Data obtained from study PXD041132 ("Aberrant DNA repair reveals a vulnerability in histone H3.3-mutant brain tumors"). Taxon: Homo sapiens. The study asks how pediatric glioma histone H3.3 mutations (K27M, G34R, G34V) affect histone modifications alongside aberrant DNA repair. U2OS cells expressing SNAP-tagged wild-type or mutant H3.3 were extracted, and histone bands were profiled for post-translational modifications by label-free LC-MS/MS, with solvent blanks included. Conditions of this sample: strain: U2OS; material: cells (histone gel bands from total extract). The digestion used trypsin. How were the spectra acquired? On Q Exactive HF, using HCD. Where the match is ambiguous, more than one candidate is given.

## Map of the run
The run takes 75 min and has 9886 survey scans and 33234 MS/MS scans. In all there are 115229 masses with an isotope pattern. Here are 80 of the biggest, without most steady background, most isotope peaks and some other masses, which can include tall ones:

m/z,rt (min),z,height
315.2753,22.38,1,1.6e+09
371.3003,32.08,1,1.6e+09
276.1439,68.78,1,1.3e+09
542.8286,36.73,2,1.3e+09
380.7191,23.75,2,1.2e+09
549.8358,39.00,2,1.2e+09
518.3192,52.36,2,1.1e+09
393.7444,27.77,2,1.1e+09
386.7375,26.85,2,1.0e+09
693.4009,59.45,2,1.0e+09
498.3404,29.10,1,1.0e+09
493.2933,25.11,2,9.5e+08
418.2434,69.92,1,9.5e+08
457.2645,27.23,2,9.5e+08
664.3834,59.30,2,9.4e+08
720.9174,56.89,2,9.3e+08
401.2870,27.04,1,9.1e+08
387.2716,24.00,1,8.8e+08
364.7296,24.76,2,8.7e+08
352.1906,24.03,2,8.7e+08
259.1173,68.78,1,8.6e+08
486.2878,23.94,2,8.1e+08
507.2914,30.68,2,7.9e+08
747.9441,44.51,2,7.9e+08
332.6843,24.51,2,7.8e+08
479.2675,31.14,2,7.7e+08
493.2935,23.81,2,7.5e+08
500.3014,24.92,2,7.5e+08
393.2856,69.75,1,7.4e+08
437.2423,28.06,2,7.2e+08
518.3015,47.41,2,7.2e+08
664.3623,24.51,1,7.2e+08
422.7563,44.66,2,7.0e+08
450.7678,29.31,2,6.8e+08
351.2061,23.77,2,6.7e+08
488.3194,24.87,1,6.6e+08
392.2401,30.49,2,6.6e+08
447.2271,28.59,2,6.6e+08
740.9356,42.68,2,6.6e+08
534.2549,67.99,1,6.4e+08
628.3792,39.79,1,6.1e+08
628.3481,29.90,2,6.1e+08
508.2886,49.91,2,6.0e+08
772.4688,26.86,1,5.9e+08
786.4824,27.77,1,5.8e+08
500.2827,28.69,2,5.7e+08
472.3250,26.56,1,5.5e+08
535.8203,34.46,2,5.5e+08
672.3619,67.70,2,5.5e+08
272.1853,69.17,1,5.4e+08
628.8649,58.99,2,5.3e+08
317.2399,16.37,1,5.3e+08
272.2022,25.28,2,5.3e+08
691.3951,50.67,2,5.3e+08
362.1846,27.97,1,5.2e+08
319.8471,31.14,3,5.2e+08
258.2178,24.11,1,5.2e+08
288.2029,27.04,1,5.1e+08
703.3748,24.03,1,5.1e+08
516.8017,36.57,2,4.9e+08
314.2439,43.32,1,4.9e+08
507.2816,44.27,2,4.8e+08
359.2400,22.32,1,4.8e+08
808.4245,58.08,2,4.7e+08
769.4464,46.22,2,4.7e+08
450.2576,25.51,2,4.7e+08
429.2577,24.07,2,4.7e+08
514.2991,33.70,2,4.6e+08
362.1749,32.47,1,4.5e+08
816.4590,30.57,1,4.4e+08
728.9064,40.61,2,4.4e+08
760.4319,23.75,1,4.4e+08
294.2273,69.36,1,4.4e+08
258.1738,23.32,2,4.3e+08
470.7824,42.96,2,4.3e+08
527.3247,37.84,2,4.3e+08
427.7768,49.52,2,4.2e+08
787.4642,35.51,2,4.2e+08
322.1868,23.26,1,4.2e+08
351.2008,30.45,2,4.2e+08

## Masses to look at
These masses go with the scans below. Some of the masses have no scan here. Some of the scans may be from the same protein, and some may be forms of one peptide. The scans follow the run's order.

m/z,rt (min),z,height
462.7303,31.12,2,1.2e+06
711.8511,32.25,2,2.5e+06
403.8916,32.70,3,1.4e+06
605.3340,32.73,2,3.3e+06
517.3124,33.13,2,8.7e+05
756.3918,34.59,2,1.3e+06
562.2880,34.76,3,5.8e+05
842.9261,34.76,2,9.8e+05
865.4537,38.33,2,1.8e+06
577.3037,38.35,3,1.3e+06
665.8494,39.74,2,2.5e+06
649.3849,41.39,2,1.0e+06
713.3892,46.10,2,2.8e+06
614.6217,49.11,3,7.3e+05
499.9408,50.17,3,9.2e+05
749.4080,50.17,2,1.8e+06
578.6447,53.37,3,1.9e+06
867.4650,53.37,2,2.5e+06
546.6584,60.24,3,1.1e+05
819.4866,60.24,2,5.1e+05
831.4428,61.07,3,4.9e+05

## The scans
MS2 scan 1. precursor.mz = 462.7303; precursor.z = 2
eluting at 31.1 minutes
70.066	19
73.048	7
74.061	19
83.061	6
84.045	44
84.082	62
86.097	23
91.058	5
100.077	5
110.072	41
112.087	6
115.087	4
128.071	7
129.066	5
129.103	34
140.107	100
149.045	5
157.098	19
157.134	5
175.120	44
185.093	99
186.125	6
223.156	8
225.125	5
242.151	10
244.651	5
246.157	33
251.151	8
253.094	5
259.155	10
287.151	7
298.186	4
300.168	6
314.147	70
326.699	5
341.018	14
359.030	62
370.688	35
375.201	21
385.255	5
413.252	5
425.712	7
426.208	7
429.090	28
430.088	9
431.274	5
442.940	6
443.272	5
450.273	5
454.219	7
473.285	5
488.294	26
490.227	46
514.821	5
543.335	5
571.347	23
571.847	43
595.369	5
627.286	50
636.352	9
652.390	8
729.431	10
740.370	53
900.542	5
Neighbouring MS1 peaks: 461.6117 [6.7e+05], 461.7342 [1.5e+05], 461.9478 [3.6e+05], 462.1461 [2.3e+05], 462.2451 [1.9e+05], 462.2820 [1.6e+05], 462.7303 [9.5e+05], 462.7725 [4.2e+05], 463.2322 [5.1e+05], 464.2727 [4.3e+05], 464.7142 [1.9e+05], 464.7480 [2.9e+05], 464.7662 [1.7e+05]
Match: VTHPDEAR
Confidence: leaning
Not ruled out: VTPHDEAR [doubtful]
Two adjacent residues could be the other way round.
Source protein: Polyphosphoinositide phosphatase (FIG4, Q92562), if the peptide is right
Assignments for the leading candidate:
| m/z | ion |
|---|---|
| 175.120 | y1 +R |
| 246.157 | y2 +A |
| 375.201 | y3 +E |
| 490.227 | y4 +D |
| 454.219 | precursor-NH3^2+ |
| 70.066 | imm. P |
| 74.061 | imm. T |
| 84.045 | imm. E-H2O |
| 110.072 | imm. H |
| 112.087 | imm. R-NH3 |

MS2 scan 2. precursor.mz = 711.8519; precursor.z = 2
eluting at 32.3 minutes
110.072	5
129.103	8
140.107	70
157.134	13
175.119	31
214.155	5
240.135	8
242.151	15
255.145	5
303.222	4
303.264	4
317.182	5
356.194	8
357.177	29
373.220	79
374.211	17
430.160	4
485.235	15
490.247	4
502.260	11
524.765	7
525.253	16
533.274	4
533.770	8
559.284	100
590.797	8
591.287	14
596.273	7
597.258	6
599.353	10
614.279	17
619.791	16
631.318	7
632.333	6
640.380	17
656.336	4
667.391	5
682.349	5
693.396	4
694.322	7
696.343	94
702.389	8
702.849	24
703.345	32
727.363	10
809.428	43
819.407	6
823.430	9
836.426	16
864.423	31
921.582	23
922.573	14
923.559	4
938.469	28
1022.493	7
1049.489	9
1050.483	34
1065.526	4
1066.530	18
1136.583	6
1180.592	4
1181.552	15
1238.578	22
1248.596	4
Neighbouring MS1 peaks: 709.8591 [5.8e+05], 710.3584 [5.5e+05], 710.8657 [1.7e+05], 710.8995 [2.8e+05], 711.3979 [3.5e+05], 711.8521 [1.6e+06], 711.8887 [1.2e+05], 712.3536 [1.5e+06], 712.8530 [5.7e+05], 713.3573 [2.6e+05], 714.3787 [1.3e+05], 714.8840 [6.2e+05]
Match: no confident match

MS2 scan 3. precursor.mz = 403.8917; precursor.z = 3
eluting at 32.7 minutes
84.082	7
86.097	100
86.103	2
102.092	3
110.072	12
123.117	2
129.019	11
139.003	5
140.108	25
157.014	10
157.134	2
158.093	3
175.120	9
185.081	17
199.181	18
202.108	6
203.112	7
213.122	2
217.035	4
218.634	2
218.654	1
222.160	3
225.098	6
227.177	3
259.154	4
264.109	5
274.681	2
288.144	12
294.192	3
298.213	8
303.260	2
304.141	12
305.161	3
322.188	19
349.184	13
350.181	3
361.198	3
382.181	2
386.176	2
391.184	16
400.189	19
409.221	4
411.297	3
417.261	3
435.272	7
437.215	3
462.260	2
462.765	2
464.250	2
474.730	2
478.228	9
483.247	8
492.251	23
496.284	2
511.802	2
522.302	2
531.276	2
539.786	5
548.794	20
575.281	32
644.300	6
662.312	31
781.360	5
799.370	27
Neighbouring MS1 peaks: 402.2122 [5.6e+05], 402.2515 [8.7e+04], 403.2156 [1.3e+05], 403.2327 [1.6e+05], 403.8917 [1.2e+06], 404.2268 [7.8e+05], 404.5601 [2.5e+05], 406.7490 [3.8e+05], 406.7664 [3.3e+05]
Match: ILK[Propionyl]HSPESSR
Confidence: fairly confident
Source protein: Golgi-associated plant pathogenesis-related protein 1 (GLIPR2, Q9H4G4)
Assignments:
| m/z | ion |
|---|---|
| 175.120 | y1 +R |
| 349.184 | y3 +SS |
| 478.228 | y4 +E |
| 575.281 | y5 +P |
| 288.144 | y5^2+ |
| 662.312 | y6 +S |
| 799.370 | y7 +H |
| 400.189 | y7^2+ |
| 492.251 | y8^2+ +K[Propionyl] |
| 548.794 | y9^2+ +L |
| 227.177 | b2 +IL |
| 411.297 | b3 +K[Propionyl] |
| 274.681 | b4^2+ +H |
| 158.093 | y1-NH3 |
| 644.300 | y6-H2O |
| 781.360 | y7-H2O |
| 391.184 | y7-H2O^2+ |
| 483.247 | y8-H2O^2+ |
| 539.786 | y9-H2O^2+ |
| 199.181 | a2 |
| 225.098 | int(HS) |
| 294.192 | int(K[Propionyl]H-CO) |
| 298.213 | int(LK[Propionyl]) |
| 322.188 | int(K[Propionyl]H) |
| 409.221 | int(K[Propionyl]HS) |
| 435.272 | int(LK[Propionyl]H) |
| 522.302 | int(LK[Propionyl]HS) |
| 86.097 | imm. L/I |
| 110.072 | imm. H |

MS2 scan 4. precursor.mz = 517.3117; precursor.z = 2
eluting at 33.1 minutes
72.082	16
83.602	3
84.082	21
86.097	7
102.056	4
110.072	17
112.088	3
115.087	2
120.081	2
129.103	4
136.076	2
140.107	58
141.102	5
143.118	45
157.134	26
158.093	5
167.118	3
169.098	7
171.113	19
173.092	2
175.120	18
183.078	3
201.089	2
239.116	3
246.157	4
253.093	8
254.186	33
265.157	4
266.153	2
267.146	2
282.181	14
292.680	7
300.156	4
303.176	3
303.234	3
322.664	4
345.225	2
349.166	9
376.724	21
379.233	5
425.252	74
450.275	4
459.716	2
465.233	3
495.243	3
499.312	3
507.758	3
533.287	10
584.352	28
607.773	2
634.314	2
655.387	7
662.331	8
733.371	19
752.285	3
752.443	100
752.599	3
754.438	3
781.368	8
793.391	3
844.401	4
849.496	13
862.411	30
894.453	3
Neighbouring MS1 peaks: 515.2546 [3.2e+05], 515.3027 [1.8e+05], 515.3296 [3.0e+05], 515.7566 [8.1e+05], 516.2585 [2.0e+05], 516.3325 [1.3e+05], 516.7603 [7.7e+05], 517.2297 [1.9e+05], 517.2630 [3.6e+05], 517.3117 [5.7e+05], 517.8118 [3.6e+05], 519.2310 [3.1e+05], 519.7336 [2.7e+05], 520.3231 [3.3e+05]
Match: K[Propionyl]PPAPK[Propionyl]QR
Confidence: fairly confident
Source protein: Pseudouridylate synthase TRUB2, mitochondrial (TRUB2, O95900)
Assignments:
| m/z | ion |
|---|---|
| 175.120 | y1 +R |
| 303.176 | y2 +Q |
| 584.352 | y4 +PK[Propionyl] |
| 292.680 | y4^2+ |
| 655.387 | y5 +A |
| 752.443 | y6 +P |
| 376.724 | y6^2+ |
| 849.496 | y7 +P |
| 425.252 | y7^2+ |
| 282.181 | b2 +K[Propionyl]P |
| 379.233 | b3 +P |
| 450.275 | b4 +A |
| 158.093 | y1-NH3 |
| 265.157 | b2-NH3 |
| 157.134 | a1 |
| 254.186 | a2 |
| 141.102 | int(PA-CO) |
| 169.098 | int(PA) |
| 112.088 | imm. R-NH3 |

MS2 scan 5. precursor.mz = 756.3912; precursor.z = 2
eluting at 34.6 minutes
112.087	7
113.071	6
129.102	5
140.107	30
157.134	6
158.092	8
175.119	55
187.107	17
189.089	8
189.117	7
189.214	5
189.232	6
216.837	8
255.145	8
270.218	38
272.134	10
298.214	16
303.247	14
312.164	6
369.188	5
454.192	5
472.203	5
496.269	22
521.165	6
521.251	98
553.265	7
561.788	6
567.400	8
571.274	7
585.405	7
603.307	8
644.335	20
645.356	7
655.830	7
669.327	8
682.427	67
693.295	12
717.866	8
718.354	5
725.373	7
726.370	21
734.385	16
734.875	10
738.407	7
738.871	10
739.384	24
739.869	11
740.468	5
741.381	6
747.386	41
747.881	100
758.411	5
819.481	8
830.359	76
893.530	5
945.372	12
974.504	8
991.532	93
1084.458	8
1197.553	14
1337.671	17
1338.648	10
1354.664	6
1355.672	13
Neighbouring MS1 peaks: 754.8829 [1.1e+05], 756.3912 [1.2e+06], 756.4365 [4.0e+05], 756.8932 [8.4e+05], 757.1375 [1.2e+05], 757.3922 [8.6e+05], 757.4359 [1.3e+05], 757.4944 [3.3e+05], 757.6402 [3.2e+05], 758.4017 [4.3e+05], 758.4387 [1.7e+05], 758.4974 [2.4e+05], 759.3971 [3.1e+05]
Match: K[Propionyl]IIRDHGDMTNR
Confidence: fairly confident
Source protein: Pre-mRNA-processing-splicing factor 8 (PRPF8, Q6P2Q9)
Assignments:
| m/z | ion |
|---|---|
| 175.119 | y1 +R |
| 521.251 | y4 +MTN |
| 693.295 | y6 +GD |
| 830.359 | y7 +H |
| 945.372 | y8 +D |
| 298.214 | b2 +K[Propionyl]I |
| 567.400 | b4 +IR |
| 682.427 | b5 +D |
| 819.481 | b6 +H |
| 991.532 | b8 +GD |
| 496.269 | b8^2+ |
| 561.788 | b9^2+ +M |
| 1337.671 | b11 +TN |
| 669.327 | b11^2+ |
| 158.092 | y1-NH3 |
| 272.134 | y2-NH3 |
| 1084.458 | y9-NH3 |
| 1197.553 | y10-NH3 |
| 655.830 | y11-NH3^2+ |
| 974.504 | b8-NH3 |
| 603.307 | b10-H2O^2+ |
| 157.134 | a1 |
| 270.218 | a2 |
| 747.386 | precursor-H2O^2+ |
| 747.881 | precursor-NH3^2+ |
| 112.087 | imm. R-NH3 |

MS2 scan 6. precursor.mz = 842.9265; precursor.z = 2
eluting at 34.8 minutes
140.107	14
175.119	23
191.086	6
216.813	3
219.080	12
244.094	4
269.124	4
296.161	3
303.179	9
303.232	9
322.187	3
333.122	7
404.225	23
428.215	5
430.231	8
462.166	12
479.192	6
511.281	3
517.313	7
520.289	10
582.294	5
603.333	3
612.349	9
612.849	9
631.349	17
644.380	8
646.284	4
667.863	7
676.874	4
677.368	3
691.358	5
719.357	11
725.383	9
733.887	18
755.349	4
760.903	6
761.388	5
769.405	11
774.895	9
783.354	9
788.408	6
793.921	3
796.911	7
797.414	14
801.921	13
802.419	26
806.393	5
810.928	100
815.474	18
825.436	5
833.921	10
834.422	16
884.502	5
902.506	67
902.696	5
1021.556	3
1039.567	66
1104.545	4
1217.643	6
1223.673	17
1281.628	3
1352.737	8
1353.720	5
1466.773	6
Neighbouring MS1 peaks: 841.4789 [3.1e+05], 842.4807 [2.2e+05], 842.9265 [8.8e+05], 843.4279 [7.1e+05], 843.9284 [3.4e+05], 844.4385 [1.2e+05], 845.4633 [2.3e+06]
Match: M[Oxidation]ANEK[Propionyl]HSK[Propionyl]NITQR
Confidence: fairly confident
Source protein: Stress-associated endoplasmic reticulum protein 1 (SERP1, Q9Y6X1) (or a close relative)
Assignments:
| m/z | ion |
|---|---|
| 175.119 | y1 +R |
| 303.179 | y2 +Q |
| 404.225 | y3 +T |
| 517.313 | y4 +I |
| 631.349 | y5 +N |
| 815.474 | y6 +K[Propionyl] |
| 902.506 | y7 +S |
| 1039.567 | y8 +H |
| 520.289 | y8^2+ |
| 1223.673 | y9 +K[Propionyl] |
| 612.349 | y9^2+ |
| 1352.737 | y10 +E |
| 676.874 | y10^2+ |
| 1466.773 | y11 +N |
| 733.887 | y11^2+ |
| 769.405 | y12^2+ +A |
| 219.080 | b2 +M[Oxidation]A |
| 333.122 | b3 +N |
| 462.166 | b4 +E |
| 646.284 | b5 +K[Propionyl] |
| 783.354 | b6 +H |
| 1281.628 | b10 |
| 884.502 | y7-H2O |
| 1021.556 | y8-H2O |
| 511.281 | y8-H2O^2+ |
| 603.333 | y9-H2O^2+ |
| 667.863 | y10-H2O^2+ |
| 725.383 | y11-NH3^2+ |
| 760.903 | y12-NH3^2+ |
| 269.124 | b3-CH4SO |
| 1104.545 | b9-CH4SO |
| 191.086 | a2 |
| 755.349 | a6 |
| 810.928 | precursor-CH4SO^2+ |
| 833.921 | precursor-H2O^2+ |
| 834.422 | precursor-NH3^2+ |
| 244.094 | int(NE) |
| 322.187 | int(K[Propionyl]H) |
| 428.215 | int(NEK[Propionyl]) |
| 612.849 | y9^2+ isotope |

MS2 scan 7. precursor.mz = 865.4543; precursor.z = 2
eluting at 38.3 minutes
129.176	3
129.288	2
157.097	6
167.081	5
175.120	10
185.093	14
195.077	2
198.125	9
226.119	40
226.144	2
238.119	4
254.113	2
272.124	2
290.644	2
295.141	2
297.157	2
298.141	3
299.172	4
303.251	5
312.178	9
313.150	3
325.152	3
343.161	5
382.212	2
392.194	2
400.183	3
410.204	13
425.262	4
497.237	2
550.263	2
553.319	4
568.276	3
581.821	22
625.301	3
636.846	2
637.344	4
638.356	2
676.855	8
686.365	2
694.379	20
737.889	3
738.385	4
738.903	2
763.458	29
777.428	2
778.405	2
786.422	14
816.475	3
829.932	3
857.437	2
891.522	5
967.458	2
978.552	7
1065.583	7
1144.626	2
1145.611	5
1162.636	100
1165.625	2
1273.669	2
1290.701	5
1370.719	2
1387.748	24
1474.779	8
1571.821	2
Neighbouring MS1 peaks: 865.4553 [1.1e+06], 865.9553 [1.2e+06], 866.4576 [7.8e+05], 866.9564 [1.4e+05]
Match: ASPSPQPSSQPLQIHR
Confidence: confident
Source protein: Echinoderm microtubule-associated protein-like 4 (EML4, Q9HC35)
Assignments:
| m/z | ion |
|---|---|
| 175.120 | y1 +R |
| 312.178 | y2 +H |
| 425.262 | y3 +I |
| 553.319 | y4 +Q |
| 763.458 | y6 +PL |
| 891.522 | y7 +Q |
| 978.552 | y8 +S |
| 1065.583 | y9 +S |
| 1162.636 | y10 +P |
| 581.821 | y10^2+ |
| 1290.701 | y11 +Q |
| 1387.748 | y12 +P |
| 694.379 | y12^2+ |
| 1474.779 | y13 +S |
| 737.889 | y13^2+ |
| 1571.821 | y14 +P |
| 786.422 | y14^2+ |
| 829.932 | y15^2+ +S |
| 343.161 | b4 |
| 568.276 | b6 +PQ |
| 967.458 | b10 |
| 778.405 | b15^2+ |
| 1144.626 | y10-H2O |
| 1145.611 | y10-NH3 |
| 1273.669 | y11-NH3 |
| 636.846 | y11-H2O^2+ |
| 637.344 | y11-NH3^2+ |
| 1370.719 | y12-NH3 |
| 238.119 | b3-H2O |
| 325.152 | b4-H2O |
| 550.263 | b6-H2O |
| 157.097 | int(SP-CO) |
| 167.081 | int(SP-H2O) |
| 185.093 | int(SP) |
| 198.125 | int(PQ-CO) |
| 226.119 | int(PQ) |
| 254.113 | int(SPS-H2O) |
| 272.124 | int(SPS) |
| 295.141 | int(SPQ-H2O) |
| 313.150 | int(SPQ) |
| 400.183 | int(QPSS) |
| 410.204 | int(PSPQ) |
| 497.237 | int(PQPSS) |
| 738.385 | y13^2+ isotope |

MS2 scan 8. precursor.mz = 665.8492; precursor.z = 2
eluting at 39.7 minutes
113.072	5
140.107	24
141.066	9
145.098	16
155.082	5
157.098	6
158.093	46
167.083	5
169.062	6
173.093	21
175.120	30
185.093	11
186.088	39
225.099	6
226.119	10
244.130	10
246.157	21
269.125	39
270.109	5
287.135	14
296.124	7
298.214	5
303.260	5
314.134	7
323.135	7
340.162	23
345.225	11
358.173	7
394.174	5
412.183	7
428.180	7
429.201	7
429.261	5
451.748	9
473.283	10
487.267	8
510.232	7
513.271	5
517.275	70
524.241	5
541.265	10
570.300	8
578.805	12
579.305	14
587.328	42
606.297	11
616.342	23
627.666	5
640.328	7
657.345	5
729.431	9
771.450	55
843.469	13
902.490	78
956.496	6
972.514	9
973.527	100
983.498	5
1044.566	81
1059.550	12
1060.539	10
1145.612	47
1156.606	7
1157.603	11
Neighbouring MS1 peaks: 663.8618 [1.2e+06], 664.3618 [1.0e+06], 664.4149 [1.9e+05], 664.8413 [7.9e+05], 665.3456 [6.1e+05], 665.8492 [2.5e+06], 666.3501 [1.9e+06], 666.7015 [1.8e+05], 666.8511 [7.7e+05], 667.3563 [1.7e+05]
Match: NATAAMK[Propionyl]NQVAR
Confidence: fairly confident
Source protein: Runt-related transcription factor 1 (RUNX1, Q01196)
Assignments:
| m/z | ion |
|---|---|
| 175.120 | y1 +R |
| 246.157 | y2 +A |
| 345.225 | y3 +V |
| 473.283 | y4 +Q |
| 587.328 | y5 +N |
| 771.450 | y6 +K[Propionyl] |
| 902.490 | y7 +M |
| 451.748 | y7^2+ |
| 973.527 | y8 +A |
| 487.267 | y8^2+ |
| 1044.566 | y9 +A |
| 1145.612 | y10 +T |
| 186.088 | b2 +NA |
| 287.135 | b3 +T |
| 358.173 | b4 +A |
| 570.300 | y5-NH3 |
| 956.496 | y8-NH3 |
| 169.062 | b2-NH3 |
| 269.125 | b3-H2O |
| 270.109 | b3-NH3 |
| 340.162 | b4-H2O |
| 412.183 | b5-NH3 |
| 158.093 | a2 |
| 145.098 | int(AT-CO) |
| 155.082 | int(AT-H2O) |
| 173.093 | int(AT) |
| 226.119 | int(ATA-H2O) |
| 244.130 | int(ATA) |

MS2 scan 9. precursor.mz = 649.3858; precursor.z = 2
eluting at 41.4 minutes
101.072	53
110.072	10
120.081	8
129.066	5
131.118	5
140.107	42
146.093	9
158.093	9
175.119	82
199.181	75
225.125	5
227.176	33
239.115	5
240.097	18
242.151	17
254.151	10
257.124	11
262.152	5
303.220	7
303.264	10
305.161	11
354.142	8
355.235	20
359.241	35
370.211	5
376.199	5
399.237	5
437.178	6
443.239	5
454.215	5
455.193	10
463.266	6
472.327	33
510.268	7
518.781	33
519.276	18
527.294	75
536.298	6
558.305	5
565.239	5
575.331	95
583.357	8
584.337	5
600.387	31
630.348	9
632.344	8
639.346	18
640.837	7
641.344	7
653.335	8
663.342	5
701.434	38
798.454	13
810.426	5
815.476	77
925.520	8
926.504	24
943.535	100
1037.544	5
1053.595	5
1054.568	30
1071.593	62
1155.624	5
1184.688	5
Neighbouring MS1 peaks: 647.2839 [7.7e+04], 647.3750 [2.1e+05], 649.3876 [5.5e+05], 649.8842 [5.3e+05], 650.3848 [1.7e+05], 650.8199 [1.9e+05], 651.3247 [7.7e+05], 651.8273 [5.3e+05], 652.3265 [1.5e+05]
Match: LLQQNTQLK[Propionyl]R
Confidence: fairly confident
Source protein: Transcription factor AP-4 (TFAP4, Q01664)
Assignments:
| m/z | ion |
|---|---|
| 175.119 | y1 +R |
| 359.241 | y2 +K[Propionyl] |
| 472.327 | y3 +L |
| 600.387 | y4 +Q |
| 701.434 | y5 +T |
| 815.476 | y6 +N |
| 943.535 | y7 +Q |
| 1071.593 | y8 +Q |
| 536.298 | y8^2+ |
| 1184.688 | y9 +L |
| 227.176 | b2 +LL |
| 355.235 | b3 +Q |
| 158.093 | y1-NH3 |
| 583.357 | y4-NH3 |
| 798.454 | y6-NH3 |
| 399.237 | y6-H2O^2+ |
| 925.520 | y7-H2O |
| 926.504 | y7-NH3 |
| 463.266 | y7-H2O^2+ |
| 1053.595 | y8-H2O |
| 1054.568 | y8-NH3 |
| 527.294 | y8-H2O^2+ |
| 584.337 | y9-NH3^2+ |
| 199.181 | a2 |
| 242.151 | int(LQ) |
| 257.124 | int(QQ) |
| 370.211 | int(LQQ) |
| 101.072 | imm. Q |

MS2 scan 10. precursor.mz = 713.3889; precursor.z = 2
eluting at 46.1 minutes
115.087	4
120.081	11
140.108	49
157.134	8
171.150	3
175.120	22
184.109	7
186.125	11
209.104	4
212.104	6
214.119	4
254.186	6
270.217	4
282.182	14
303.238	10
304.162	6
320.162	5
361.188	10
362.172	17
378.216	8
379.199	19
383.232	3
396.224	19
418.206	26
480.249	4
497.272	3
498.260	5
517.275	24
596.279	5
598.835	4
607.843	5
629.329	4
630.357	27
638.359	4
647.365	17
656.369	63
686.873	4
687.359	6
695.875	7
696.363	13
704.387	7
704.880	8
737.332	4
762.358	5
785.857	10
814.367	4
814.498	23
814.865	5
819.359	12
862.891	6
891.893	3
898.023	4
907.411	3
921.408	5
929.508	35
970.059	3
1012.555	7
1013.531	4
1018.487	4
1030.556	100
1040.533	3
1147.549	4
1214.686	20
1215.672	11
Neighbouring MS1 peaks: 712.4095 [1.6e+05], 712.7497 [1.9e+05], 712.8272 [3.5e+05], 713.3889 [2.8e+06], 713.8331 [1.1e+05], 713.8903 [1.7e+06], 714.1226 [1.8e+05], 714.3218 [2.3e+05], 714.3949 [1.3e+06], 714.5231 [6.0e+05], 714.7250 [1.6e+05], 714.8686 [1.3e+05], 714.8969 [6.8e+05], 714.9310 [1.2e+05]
Match: NPK[Propionyl]TDK[Propionyl]LVNER
Confidence: fairly confident
Source protein: Sodium/potassium-transporting ATPase subunit alpha-1 (ATP1A1, P05023)
Assignments:
| m/z | ion |
|---|---|
| 175.120 | y1 +R |
| 304.162 | y2 +E |
| 418.206 | y3 +N |
| 517.275 | y4 +V |
| 630.357 | y5 +L |
| 929.508 | y7 +DK[Propionyl] |
| 1030.556 | y8 +T |
| 1214.686 | y9 +K[Propionyl] |
| 607.843 | y9^2+ |
| 656.369 | y10^2+ +P |
| 212.104 | b2 +NP |
| 396.224 | b3 +K[Propionyl] |
| 497.272 | b4 +T |
| 1012.555 | y8-H2O |
| 1013.531 | y8-NH3 |
| 598.835 | y9-H2O^2+ |
| 647.365 | y10-H2O^2+ |
| 378.216 | b3-H2O |
| 379.199 | b3-NH3 |
| 480.249 | b4-NH3 |
| 184.109 | a2 |
| 704.387 | precursor-H2O^2+ |
| 704.880 | precursor-NH3^2+ |
| 186.125 | int(VN-CO) |
| 214.119 | int(VN) |
| 254.186 | int(PK[Propionyl]-CO) |
| 282.182 | int(PK[Propionyl]) |
| 383.232 | int(PK[Propionyl]T) |
| 498.260 | int(PK[Propionyl]TD) |

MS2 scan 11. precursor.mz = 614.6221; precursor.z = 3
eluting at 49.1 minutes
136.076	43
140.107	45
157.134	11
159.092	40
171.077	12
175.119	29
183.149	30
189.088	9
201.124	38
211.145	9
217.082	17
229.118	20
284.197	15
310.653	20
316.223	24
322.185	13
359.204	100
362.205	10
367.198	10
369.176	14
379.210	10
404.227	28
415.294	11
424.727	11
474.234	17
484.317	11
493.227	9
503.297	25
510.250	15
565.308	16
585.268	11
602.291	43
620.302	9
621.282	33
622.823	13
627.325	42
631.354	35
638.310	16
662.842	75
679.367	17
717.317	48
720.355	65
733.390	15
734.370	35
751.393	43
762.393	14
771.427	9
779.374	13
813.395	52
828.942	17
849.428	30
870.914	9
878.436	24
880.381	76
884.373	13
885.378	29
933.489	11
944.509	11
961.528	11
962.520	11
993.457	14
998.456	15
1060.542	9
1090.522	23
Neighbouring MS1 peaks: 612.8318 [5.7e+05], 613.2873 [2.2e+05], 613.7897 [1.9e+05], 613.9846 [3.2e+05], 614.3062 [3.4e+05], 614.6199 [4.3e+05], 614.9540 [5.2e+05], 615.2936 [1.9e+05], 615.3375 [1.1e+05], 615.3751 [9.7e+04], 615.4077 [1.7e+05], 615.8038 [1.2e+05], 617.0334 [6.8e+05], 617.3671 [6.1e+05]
Match: TDWDAGFK[Propionyl]EGRQYGR
Confidence: leaning
Source protein: Nuclear cap-binding protein subunit 2 (NCBP2, P52298), if the peptide is right
Assignments:
| m/z | ion |
|---|---|
| 175.119 | y1 +R |
| 679.367 | y5 |
| 627.325 | y10^2+ |
| 662.842 | y11^2+ +A |
| 720.355 | y12^2+ +D |
| 813.395 | y13^2+ +W |
| 870.914 | y14^2+ +D |
| 217.082 | b2 +TD |
| 189.088 | a2 |
| 136.076 | imm. Y |
| 159.092 | imm. W |

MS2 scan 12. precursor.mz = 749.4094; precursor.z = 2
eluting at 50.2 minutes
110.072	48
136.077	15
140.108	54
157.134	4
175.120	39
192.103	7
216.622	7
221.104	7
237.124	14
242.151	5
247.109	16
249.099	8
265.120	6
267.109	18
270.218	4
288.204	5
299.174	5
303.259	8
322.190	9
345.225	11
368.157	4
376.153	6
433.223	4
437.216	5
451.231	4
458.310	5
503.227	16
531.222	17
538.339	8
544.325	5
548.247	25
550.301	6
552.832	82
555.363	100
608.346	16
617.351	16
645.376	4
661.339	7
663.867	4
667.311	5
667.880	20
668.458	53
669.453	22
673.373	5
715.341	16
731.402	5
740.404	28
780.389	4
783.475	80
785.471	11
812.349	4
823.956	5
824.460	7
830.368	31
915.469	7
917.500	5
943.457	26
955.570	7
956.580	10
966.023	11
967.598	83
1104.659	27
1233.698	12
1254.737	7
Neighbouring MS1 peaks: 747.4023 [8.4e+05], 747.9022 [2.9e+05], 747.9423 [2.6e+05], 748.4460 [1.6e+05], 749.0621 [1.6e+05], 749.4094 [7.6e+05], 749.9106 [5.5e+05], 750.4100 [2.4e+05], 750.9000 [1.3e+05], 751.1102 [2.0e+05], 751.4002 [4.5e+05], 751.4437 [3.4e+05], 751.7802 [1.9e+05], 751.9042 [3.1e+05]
Match: YTEHK[Propionyl]DIPLGIR
Confidence: fairly confident
Source protein: Nuclear protein localization protein 4 homolog (NPLOC4, Q8TAT6)
Assignments:
| m/z | ion |
|---|---|
| 175.120 | y1 +R |
| 288.204 | y2 +I |
| 345.225 | y3 +G |
| 458.310 | y4 +L |
| 555.363 | y5 +P |
| 783.475 | y7 +DI |
| 967.598 | y8 +K[Propionyl] |
| 1104.659 | y9 +H |
| 552.832 | y9^2+ |
| 1233.698 | y10 +E |
| 617.351 | y10^2+ |
| 667.880 | y11^2+ +T |
| 265.120 | b2 +YT |
| 531.222 | b4 +EH |
| 715.341 | b5 +K[Propionyl] |
| 830.368 | b6 +D |
| 943.457 | b7 +I |
| 538.339 | y5-NH3 |
| 608.346 | y10-H2O^2+ |
| 247.109 | b2-H2O |
| 376.153 | b3-H2O |
| 237.124 | a2 |
| 503.227 | a4 |
| 740.404 | precursor-H2O^2+ |
| 249.099 | int(EH-H2O) |
| 267.109 | int(EH) |
| 322.190 | int(HK[Propionyl]) |
| 368.157 | int(TEH) |
| 433.223 | int(EHK[Propionyl]-H2O) |
| 437.216 | int(HK[Propionyl]D) |
| 451.231 | int(EHK[Propionyl]) |
| 550.301 | int(HK[Propionyl]DI) |
| 110.072 | imm. H |
| 136.077 | imm. Y |

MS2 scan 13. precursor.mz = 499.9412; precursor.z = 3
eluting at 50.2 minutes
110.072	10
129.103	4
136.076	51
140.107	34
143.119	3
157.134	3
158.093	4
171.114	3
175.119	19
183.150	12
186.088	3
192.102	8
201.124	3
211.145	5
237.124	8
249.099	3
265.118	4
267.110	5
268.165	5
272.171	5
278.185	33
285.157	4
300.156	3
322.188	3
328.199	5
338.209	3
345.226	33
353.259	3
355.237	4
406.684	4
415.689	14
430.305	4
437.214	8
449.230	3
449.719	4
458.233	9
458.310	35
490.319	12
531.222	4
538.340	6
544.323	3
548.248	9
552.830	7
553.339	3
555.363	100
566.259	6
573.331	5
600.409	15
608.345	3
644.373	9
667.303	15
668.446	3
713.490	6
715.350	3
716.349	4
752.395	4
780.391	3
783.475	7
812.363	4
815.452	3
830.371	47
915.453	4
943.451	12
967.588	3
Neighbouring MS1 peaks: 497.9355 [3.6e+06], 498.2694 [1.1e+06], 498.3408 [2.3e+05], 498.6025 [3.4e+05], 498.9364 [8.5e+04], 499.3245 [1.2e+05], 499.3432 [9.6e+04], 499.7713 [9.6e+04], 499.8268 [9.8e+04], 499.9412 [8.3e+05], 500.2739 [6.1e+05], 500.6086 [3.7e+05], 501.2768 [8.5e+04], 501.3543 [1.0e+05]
The same neutral mass as scan 12, at another charge and at about the same time. Recurring here: that scan's b7, y1, y3, y4, y5, y7, y8 and y9^2+.
Match: YTEHK[Propionyl]DIPLGIR
Confidence: fairly confident
Source protein: Nuclear protein localization protein 4 homolog (NPLOC4, Q8TAT6)
Assignments:
| m/z | ion |
|---|---|
| 175.119 | y1 +R |
| 345.226 | y3 +GI |
| 458.310 | y4 +L |
| 555.363 | y5 +P |
| 278.185 | y5^2+ |
| 668.446 | y6 +I |
| 783.475 | y7 +D |
| 967.588 | y8 +K[Propionyl] |
| 552.830 | y9^2+ +H |
| 265.118 | b2 +YT |
| 531.222 | b4 +EH |
| 715.350 | b5 +K[Propionyl] |
| 830.371 | b6 +D |
| 415.689 | b6^2+ |
| 943.451 | b7 +I |
| 158.093 | y1-NH3 |
| 328.199 | y3-NH3 |
| 538.340 | y5-NH3 |
| 544.323 | y9-NH3^2+ |
| 608.345 | y10-H2O^2+ |
| 812.363 | b6-H2O |
| 406.684 | b6-H2O^2+ |
| 237.124 | a2 |
| 143.119 | int(LG-CO) |
| 171.114 | int(LG) |
| 183.150 | int(IP-CO) |
| 211.145 | int(IP) |
| 249.099 | int(EH-H2O) |
| 267.110 | int(EH) |
| 268.165 | int(PLG) |
| 300.156 | int(K[Propionyl]D) |
| 322.188 | int(HK[Propionyl]) |
| 437.214 | int(HK[Propionyl]D) |
| 566.259 | int(EHK[Propionyl]D) |
| 110.072 | imm. H |
| 136.076 | imm. Y |

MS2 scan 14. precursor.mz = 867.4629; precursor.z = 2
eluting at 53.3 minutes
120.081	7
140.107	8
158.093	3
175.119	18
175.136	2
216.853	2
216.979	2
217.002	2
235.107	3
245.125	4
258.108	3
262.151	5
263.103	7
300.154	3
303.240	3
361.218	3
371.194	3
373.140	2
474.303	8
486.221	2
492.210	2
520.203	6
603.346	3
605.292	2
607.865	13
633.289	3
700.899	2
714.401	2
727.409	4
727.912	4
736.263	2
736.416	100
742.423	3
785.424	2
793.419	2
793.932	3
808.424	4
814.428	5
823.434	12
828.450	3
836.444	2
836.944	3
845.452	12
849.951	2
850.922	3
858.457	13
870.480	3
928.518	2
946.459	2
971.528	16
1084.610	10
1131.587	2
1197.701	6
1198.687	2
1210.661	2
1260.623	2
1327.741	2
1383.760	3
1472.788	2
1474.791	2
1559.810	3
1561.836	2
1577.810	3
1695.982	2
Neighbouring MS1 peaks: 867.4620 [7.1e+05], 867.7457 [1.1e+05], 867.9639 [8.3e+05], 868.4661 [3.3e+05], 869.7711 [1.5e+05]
Match: FDAGELITQRELVSR
Confidence: confident
Source protein: Prohibitin 1 (PHB1, P35232)
Assignments:
| m/z | ion |
|---|---|
| 175.119 | y1 +R |
| 262.151 | y2 +S |
| 361.218 | y3 +V |
| 474.303 | y4 +L |
| 603.346 | y5 +E |
| 607.865 | y10^2+ |
| 700.899 | y12^2+ +GE |
| 736.416 | y13^2+ +A |
| 793.932 | y14^2+ +D |
| 263.103 | b2 +FD |
| 520.203 | b5 +AGE |
| 633.289 | b6 +L |
| 1131.587 | b10 |
| 1260.623 | b11 +E |
| 1472.788 | b13 +LV |
| 1559.810 | b14 +S |
| 158.093 | y1-NH3 |
| 245.125 | y2-NH3 |
| 742.423 | y6-NH3 |
| 870.480 | y7-NH3 |
| 971.528 | y8-NH3 |
| 1084.610 | y9-NH3 |
| 1197.701 | y10-NH3 |
| 1383.760 | y12-NH3 |
| 727.409 | y13-H2O^2+ |
| 785.424 | y14-NH3^2+ |
| 235.107 | a2 |
| 492.210 | a5 |
| 605.292 | a6 |
| 858.457 | precursor-H2O^2+ |
| 258.108 | int(AGE) |
| 300.154 | int(GEL) |
| 371.194 | int(AGEL) |
| 120.081 | imm. F |
| 727.912 | y13-H2O^2+ isotope |

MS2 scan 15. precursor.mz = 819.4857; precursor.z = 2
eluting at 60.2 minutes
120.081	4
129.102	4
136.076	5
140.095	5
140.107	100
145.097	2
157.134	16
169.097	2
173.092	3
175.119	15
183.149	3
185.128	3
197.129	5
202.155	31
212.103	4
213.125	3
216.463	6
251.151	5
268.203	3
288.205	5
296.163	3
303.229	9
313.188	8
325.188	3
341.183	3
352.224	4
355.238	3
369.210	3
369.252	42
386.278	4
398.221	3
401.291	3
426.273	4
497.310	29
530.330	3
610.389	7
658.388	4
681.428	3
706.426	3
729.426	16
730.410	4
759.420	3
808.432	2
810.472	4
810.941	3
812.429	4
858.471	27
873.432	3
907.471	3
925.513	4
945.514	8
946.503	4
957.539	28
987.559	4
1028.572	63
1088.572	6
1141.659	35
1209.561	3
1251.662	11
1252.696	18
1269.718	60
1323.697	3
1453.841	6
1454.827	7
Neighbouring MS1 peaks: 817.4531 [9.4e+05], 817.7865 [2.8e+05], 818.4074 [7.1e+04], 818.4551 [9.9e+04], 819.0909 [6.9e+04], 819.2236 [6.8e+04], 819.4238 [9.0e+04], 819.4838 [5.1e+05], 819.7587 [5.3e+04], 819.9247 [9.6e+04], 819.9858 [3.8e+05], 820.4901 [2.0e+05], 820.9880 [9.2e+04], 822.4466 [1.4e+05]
Match: K[Propionyl]K[Propionyl]QIAVEAQEILR
Confidence: fairly confident
Source protein: Flotillin-2 (FLOT2, Q14254)
Assignments:
| m/z | ion |
|---|---|
| 175.119 | y1 +R |
| 288.205 | y2 +L |
| 401.291 | y3 +I |
| 530.330 | y4 +E |
| 658.388 | y5 +Q |
| 729.426 | y6 +A |
| 858.471 | y7 +E |
| 957.539 | y8 +V |
| 1028.572 | y9 +A |
| 1141.659 | y10 +I |
| 1269.718 | y11 +Q |
| 1453.841 | y12 +K[Propionyl] |
| 369.252 | b2 +K[Propionyl]K[Propionyl] |
| 497.310 | b3 +Q |
| 610.389 | b4 +I |
| 681.428 | b5 +A |
| 1252.696 | y11-NH3 |
| 352.224 | b2-NH3 |
| 157.134 | a1 |
| 810.472 | precursor-H2O^2+ |
| 185.128 | int(IA) |
| 313.188 | int(K[Propionyl]Q) |
| 426.273 | int(K[Propionyl]QI) |

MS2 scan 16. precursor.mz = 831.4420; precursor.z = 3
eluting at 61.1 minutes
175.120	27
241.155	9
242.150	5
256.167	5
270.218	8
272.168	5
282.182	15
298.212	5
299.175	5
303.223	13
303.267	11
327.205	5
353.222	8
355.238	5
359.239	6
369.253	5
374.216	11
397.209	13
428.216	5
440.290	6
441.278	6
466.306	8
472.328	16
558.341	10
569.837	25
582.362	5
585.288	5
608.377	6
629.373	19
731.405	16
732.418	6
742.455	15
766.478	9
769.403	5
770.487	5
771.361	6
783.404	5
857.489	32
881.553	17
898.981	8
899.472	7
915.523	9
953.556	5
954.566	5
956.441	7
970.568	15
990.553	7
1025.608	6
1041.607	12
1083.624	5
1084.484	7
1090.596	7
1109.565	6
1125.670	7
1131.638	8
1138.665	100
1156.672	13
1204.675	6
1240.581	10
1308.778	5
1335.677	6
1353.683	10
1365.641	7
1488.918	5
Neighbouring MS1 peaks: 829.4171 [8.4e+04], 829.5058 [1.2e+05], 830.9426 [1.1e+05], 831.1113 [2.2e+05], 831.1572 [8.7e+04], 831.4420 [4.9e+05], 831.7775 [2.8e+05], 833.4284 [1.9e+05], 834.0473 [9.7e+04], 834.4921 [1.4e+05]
Match: GVPESLASGEGAGAGLPALDLAK[Propionyl]AQR with an M+1 precursor
Confidence: tentative
Source protein: Putative hydrolase DDAH2 (DDAH2, O95865), if the peptide is right
Assignments:
| m/z | ion |
|---|---|
| 175.120 | y1 +R |
| 374.216 | y3 +AQ |
| 558.341 | y4 +K[Propionyl] |
| 629.373 | y5 +A |
| 742.455 | y6 +L |
| 857.489 | y7 +D |
| 970.568 | y8 +L |
| 1041.607 | y9 +A |
| 1138.665 | y10 +P |
| 569.837 | y10^2+ |
| 1308.778 | y12 +GL |
| 1240.581 | b15 |
| 1353.683 | b16 +L |
| 953.556 | y8-NH3 |
| 1335.677 | b16-H2O |
| 242.150 | int(AGL) |
| 256.167 | int(AK[Propionyl]) |
| 282.182 | int(LPA) |
| 299.175 | int(GAGL) |
| 327.205 | int(AK[Propionyl]A) |
| 369.253 | int(LAK[Propionyl]) |
| 397.209 | int(PALD) |
| 440.290 | int(LAK[Propionyl]A) |
| 585.288 | int(PESLAS) |
| 954.566 | y8-NH3 isotope |

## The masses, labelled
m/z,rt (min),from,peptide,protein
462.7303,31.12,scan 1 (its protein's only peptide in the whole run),VTHPDEAR (uncertain),"FIG4, if the peptide is right (rests on one peptide)"
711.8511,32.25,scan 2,unknown,-
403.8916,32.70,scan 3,ILK[Propionyl]HSPESSR,GLIPR2
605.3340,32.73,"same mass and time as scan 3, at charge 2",ILK[Propionyl]HSPESSR,GLIPR2
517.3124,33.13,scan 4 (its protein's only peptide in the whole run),K[Propionyl]PPAPK[Propionyl]QR,TRUB2 (rests on one peptide)
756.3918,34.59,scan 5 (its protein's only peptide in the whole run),K[Propionyl]IIRDHGDMTNR,PRPF8 (rests on one peptide)
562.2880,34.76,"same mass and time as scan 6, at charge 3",M[Oxidation]ANEK[Propionyl]HSK[Propionyl]NITQR,SERP1 (or a close relative)
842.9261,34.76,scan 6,M[Oxidation]ANEK[Propionyl]HSK[Propionyl]NITQR,SERP1 (or a close relative)
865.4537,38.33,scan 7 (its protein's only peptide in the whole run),ASPSPQPSSQPLQIHR,EML4 (rests on one peptide)
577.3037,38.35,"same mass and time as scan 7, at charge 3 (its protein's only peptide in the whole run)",ASPSPQPSSQPLQIHR,EML4 (rests on one peptide)
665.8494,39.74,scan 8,NATAAMK[Propionyl]NQVAR,RUNX1
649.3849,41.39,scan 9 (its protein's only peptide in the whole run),LLQQNTQLK[Propionyl]R,TFAP4 (rests on one peptide)
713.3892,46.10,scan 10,NPK[Propionyl]TDK[Propionyl]LVNER,ATP1A1
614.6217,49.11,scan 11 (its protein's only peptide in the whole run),TDWDAGFK[Propionyl]EGRQYGR (uncertain),"NCBP2, if the peptide is right (rests on one peptide)"
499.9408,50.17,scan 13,YTEHK[Propionyl]DIPLGIR,NPLOC4
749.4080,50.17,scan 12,YTEHK[Propionyl]DIPLGIR,NPLOC4
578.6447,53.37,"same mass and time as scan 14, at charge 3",FDAGELITQRELVSR,PHB1
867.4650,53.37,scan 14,FDAGELITQRELVSR,PHB1
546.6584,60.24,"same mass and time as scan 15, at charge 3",K[Propionyl]K[Propionyl]QIAVEAQEILR,FLOT2
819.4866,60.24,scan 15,K[Propionyl]K[Propionyl]QIAVEAQEILR,FLOT2
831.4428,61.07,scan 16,GVPESLASGEGAGAGLPALDLAK[Propionyl]AQR with an M+1 precursor (only a guess),"DDAH2, if the peptide is right"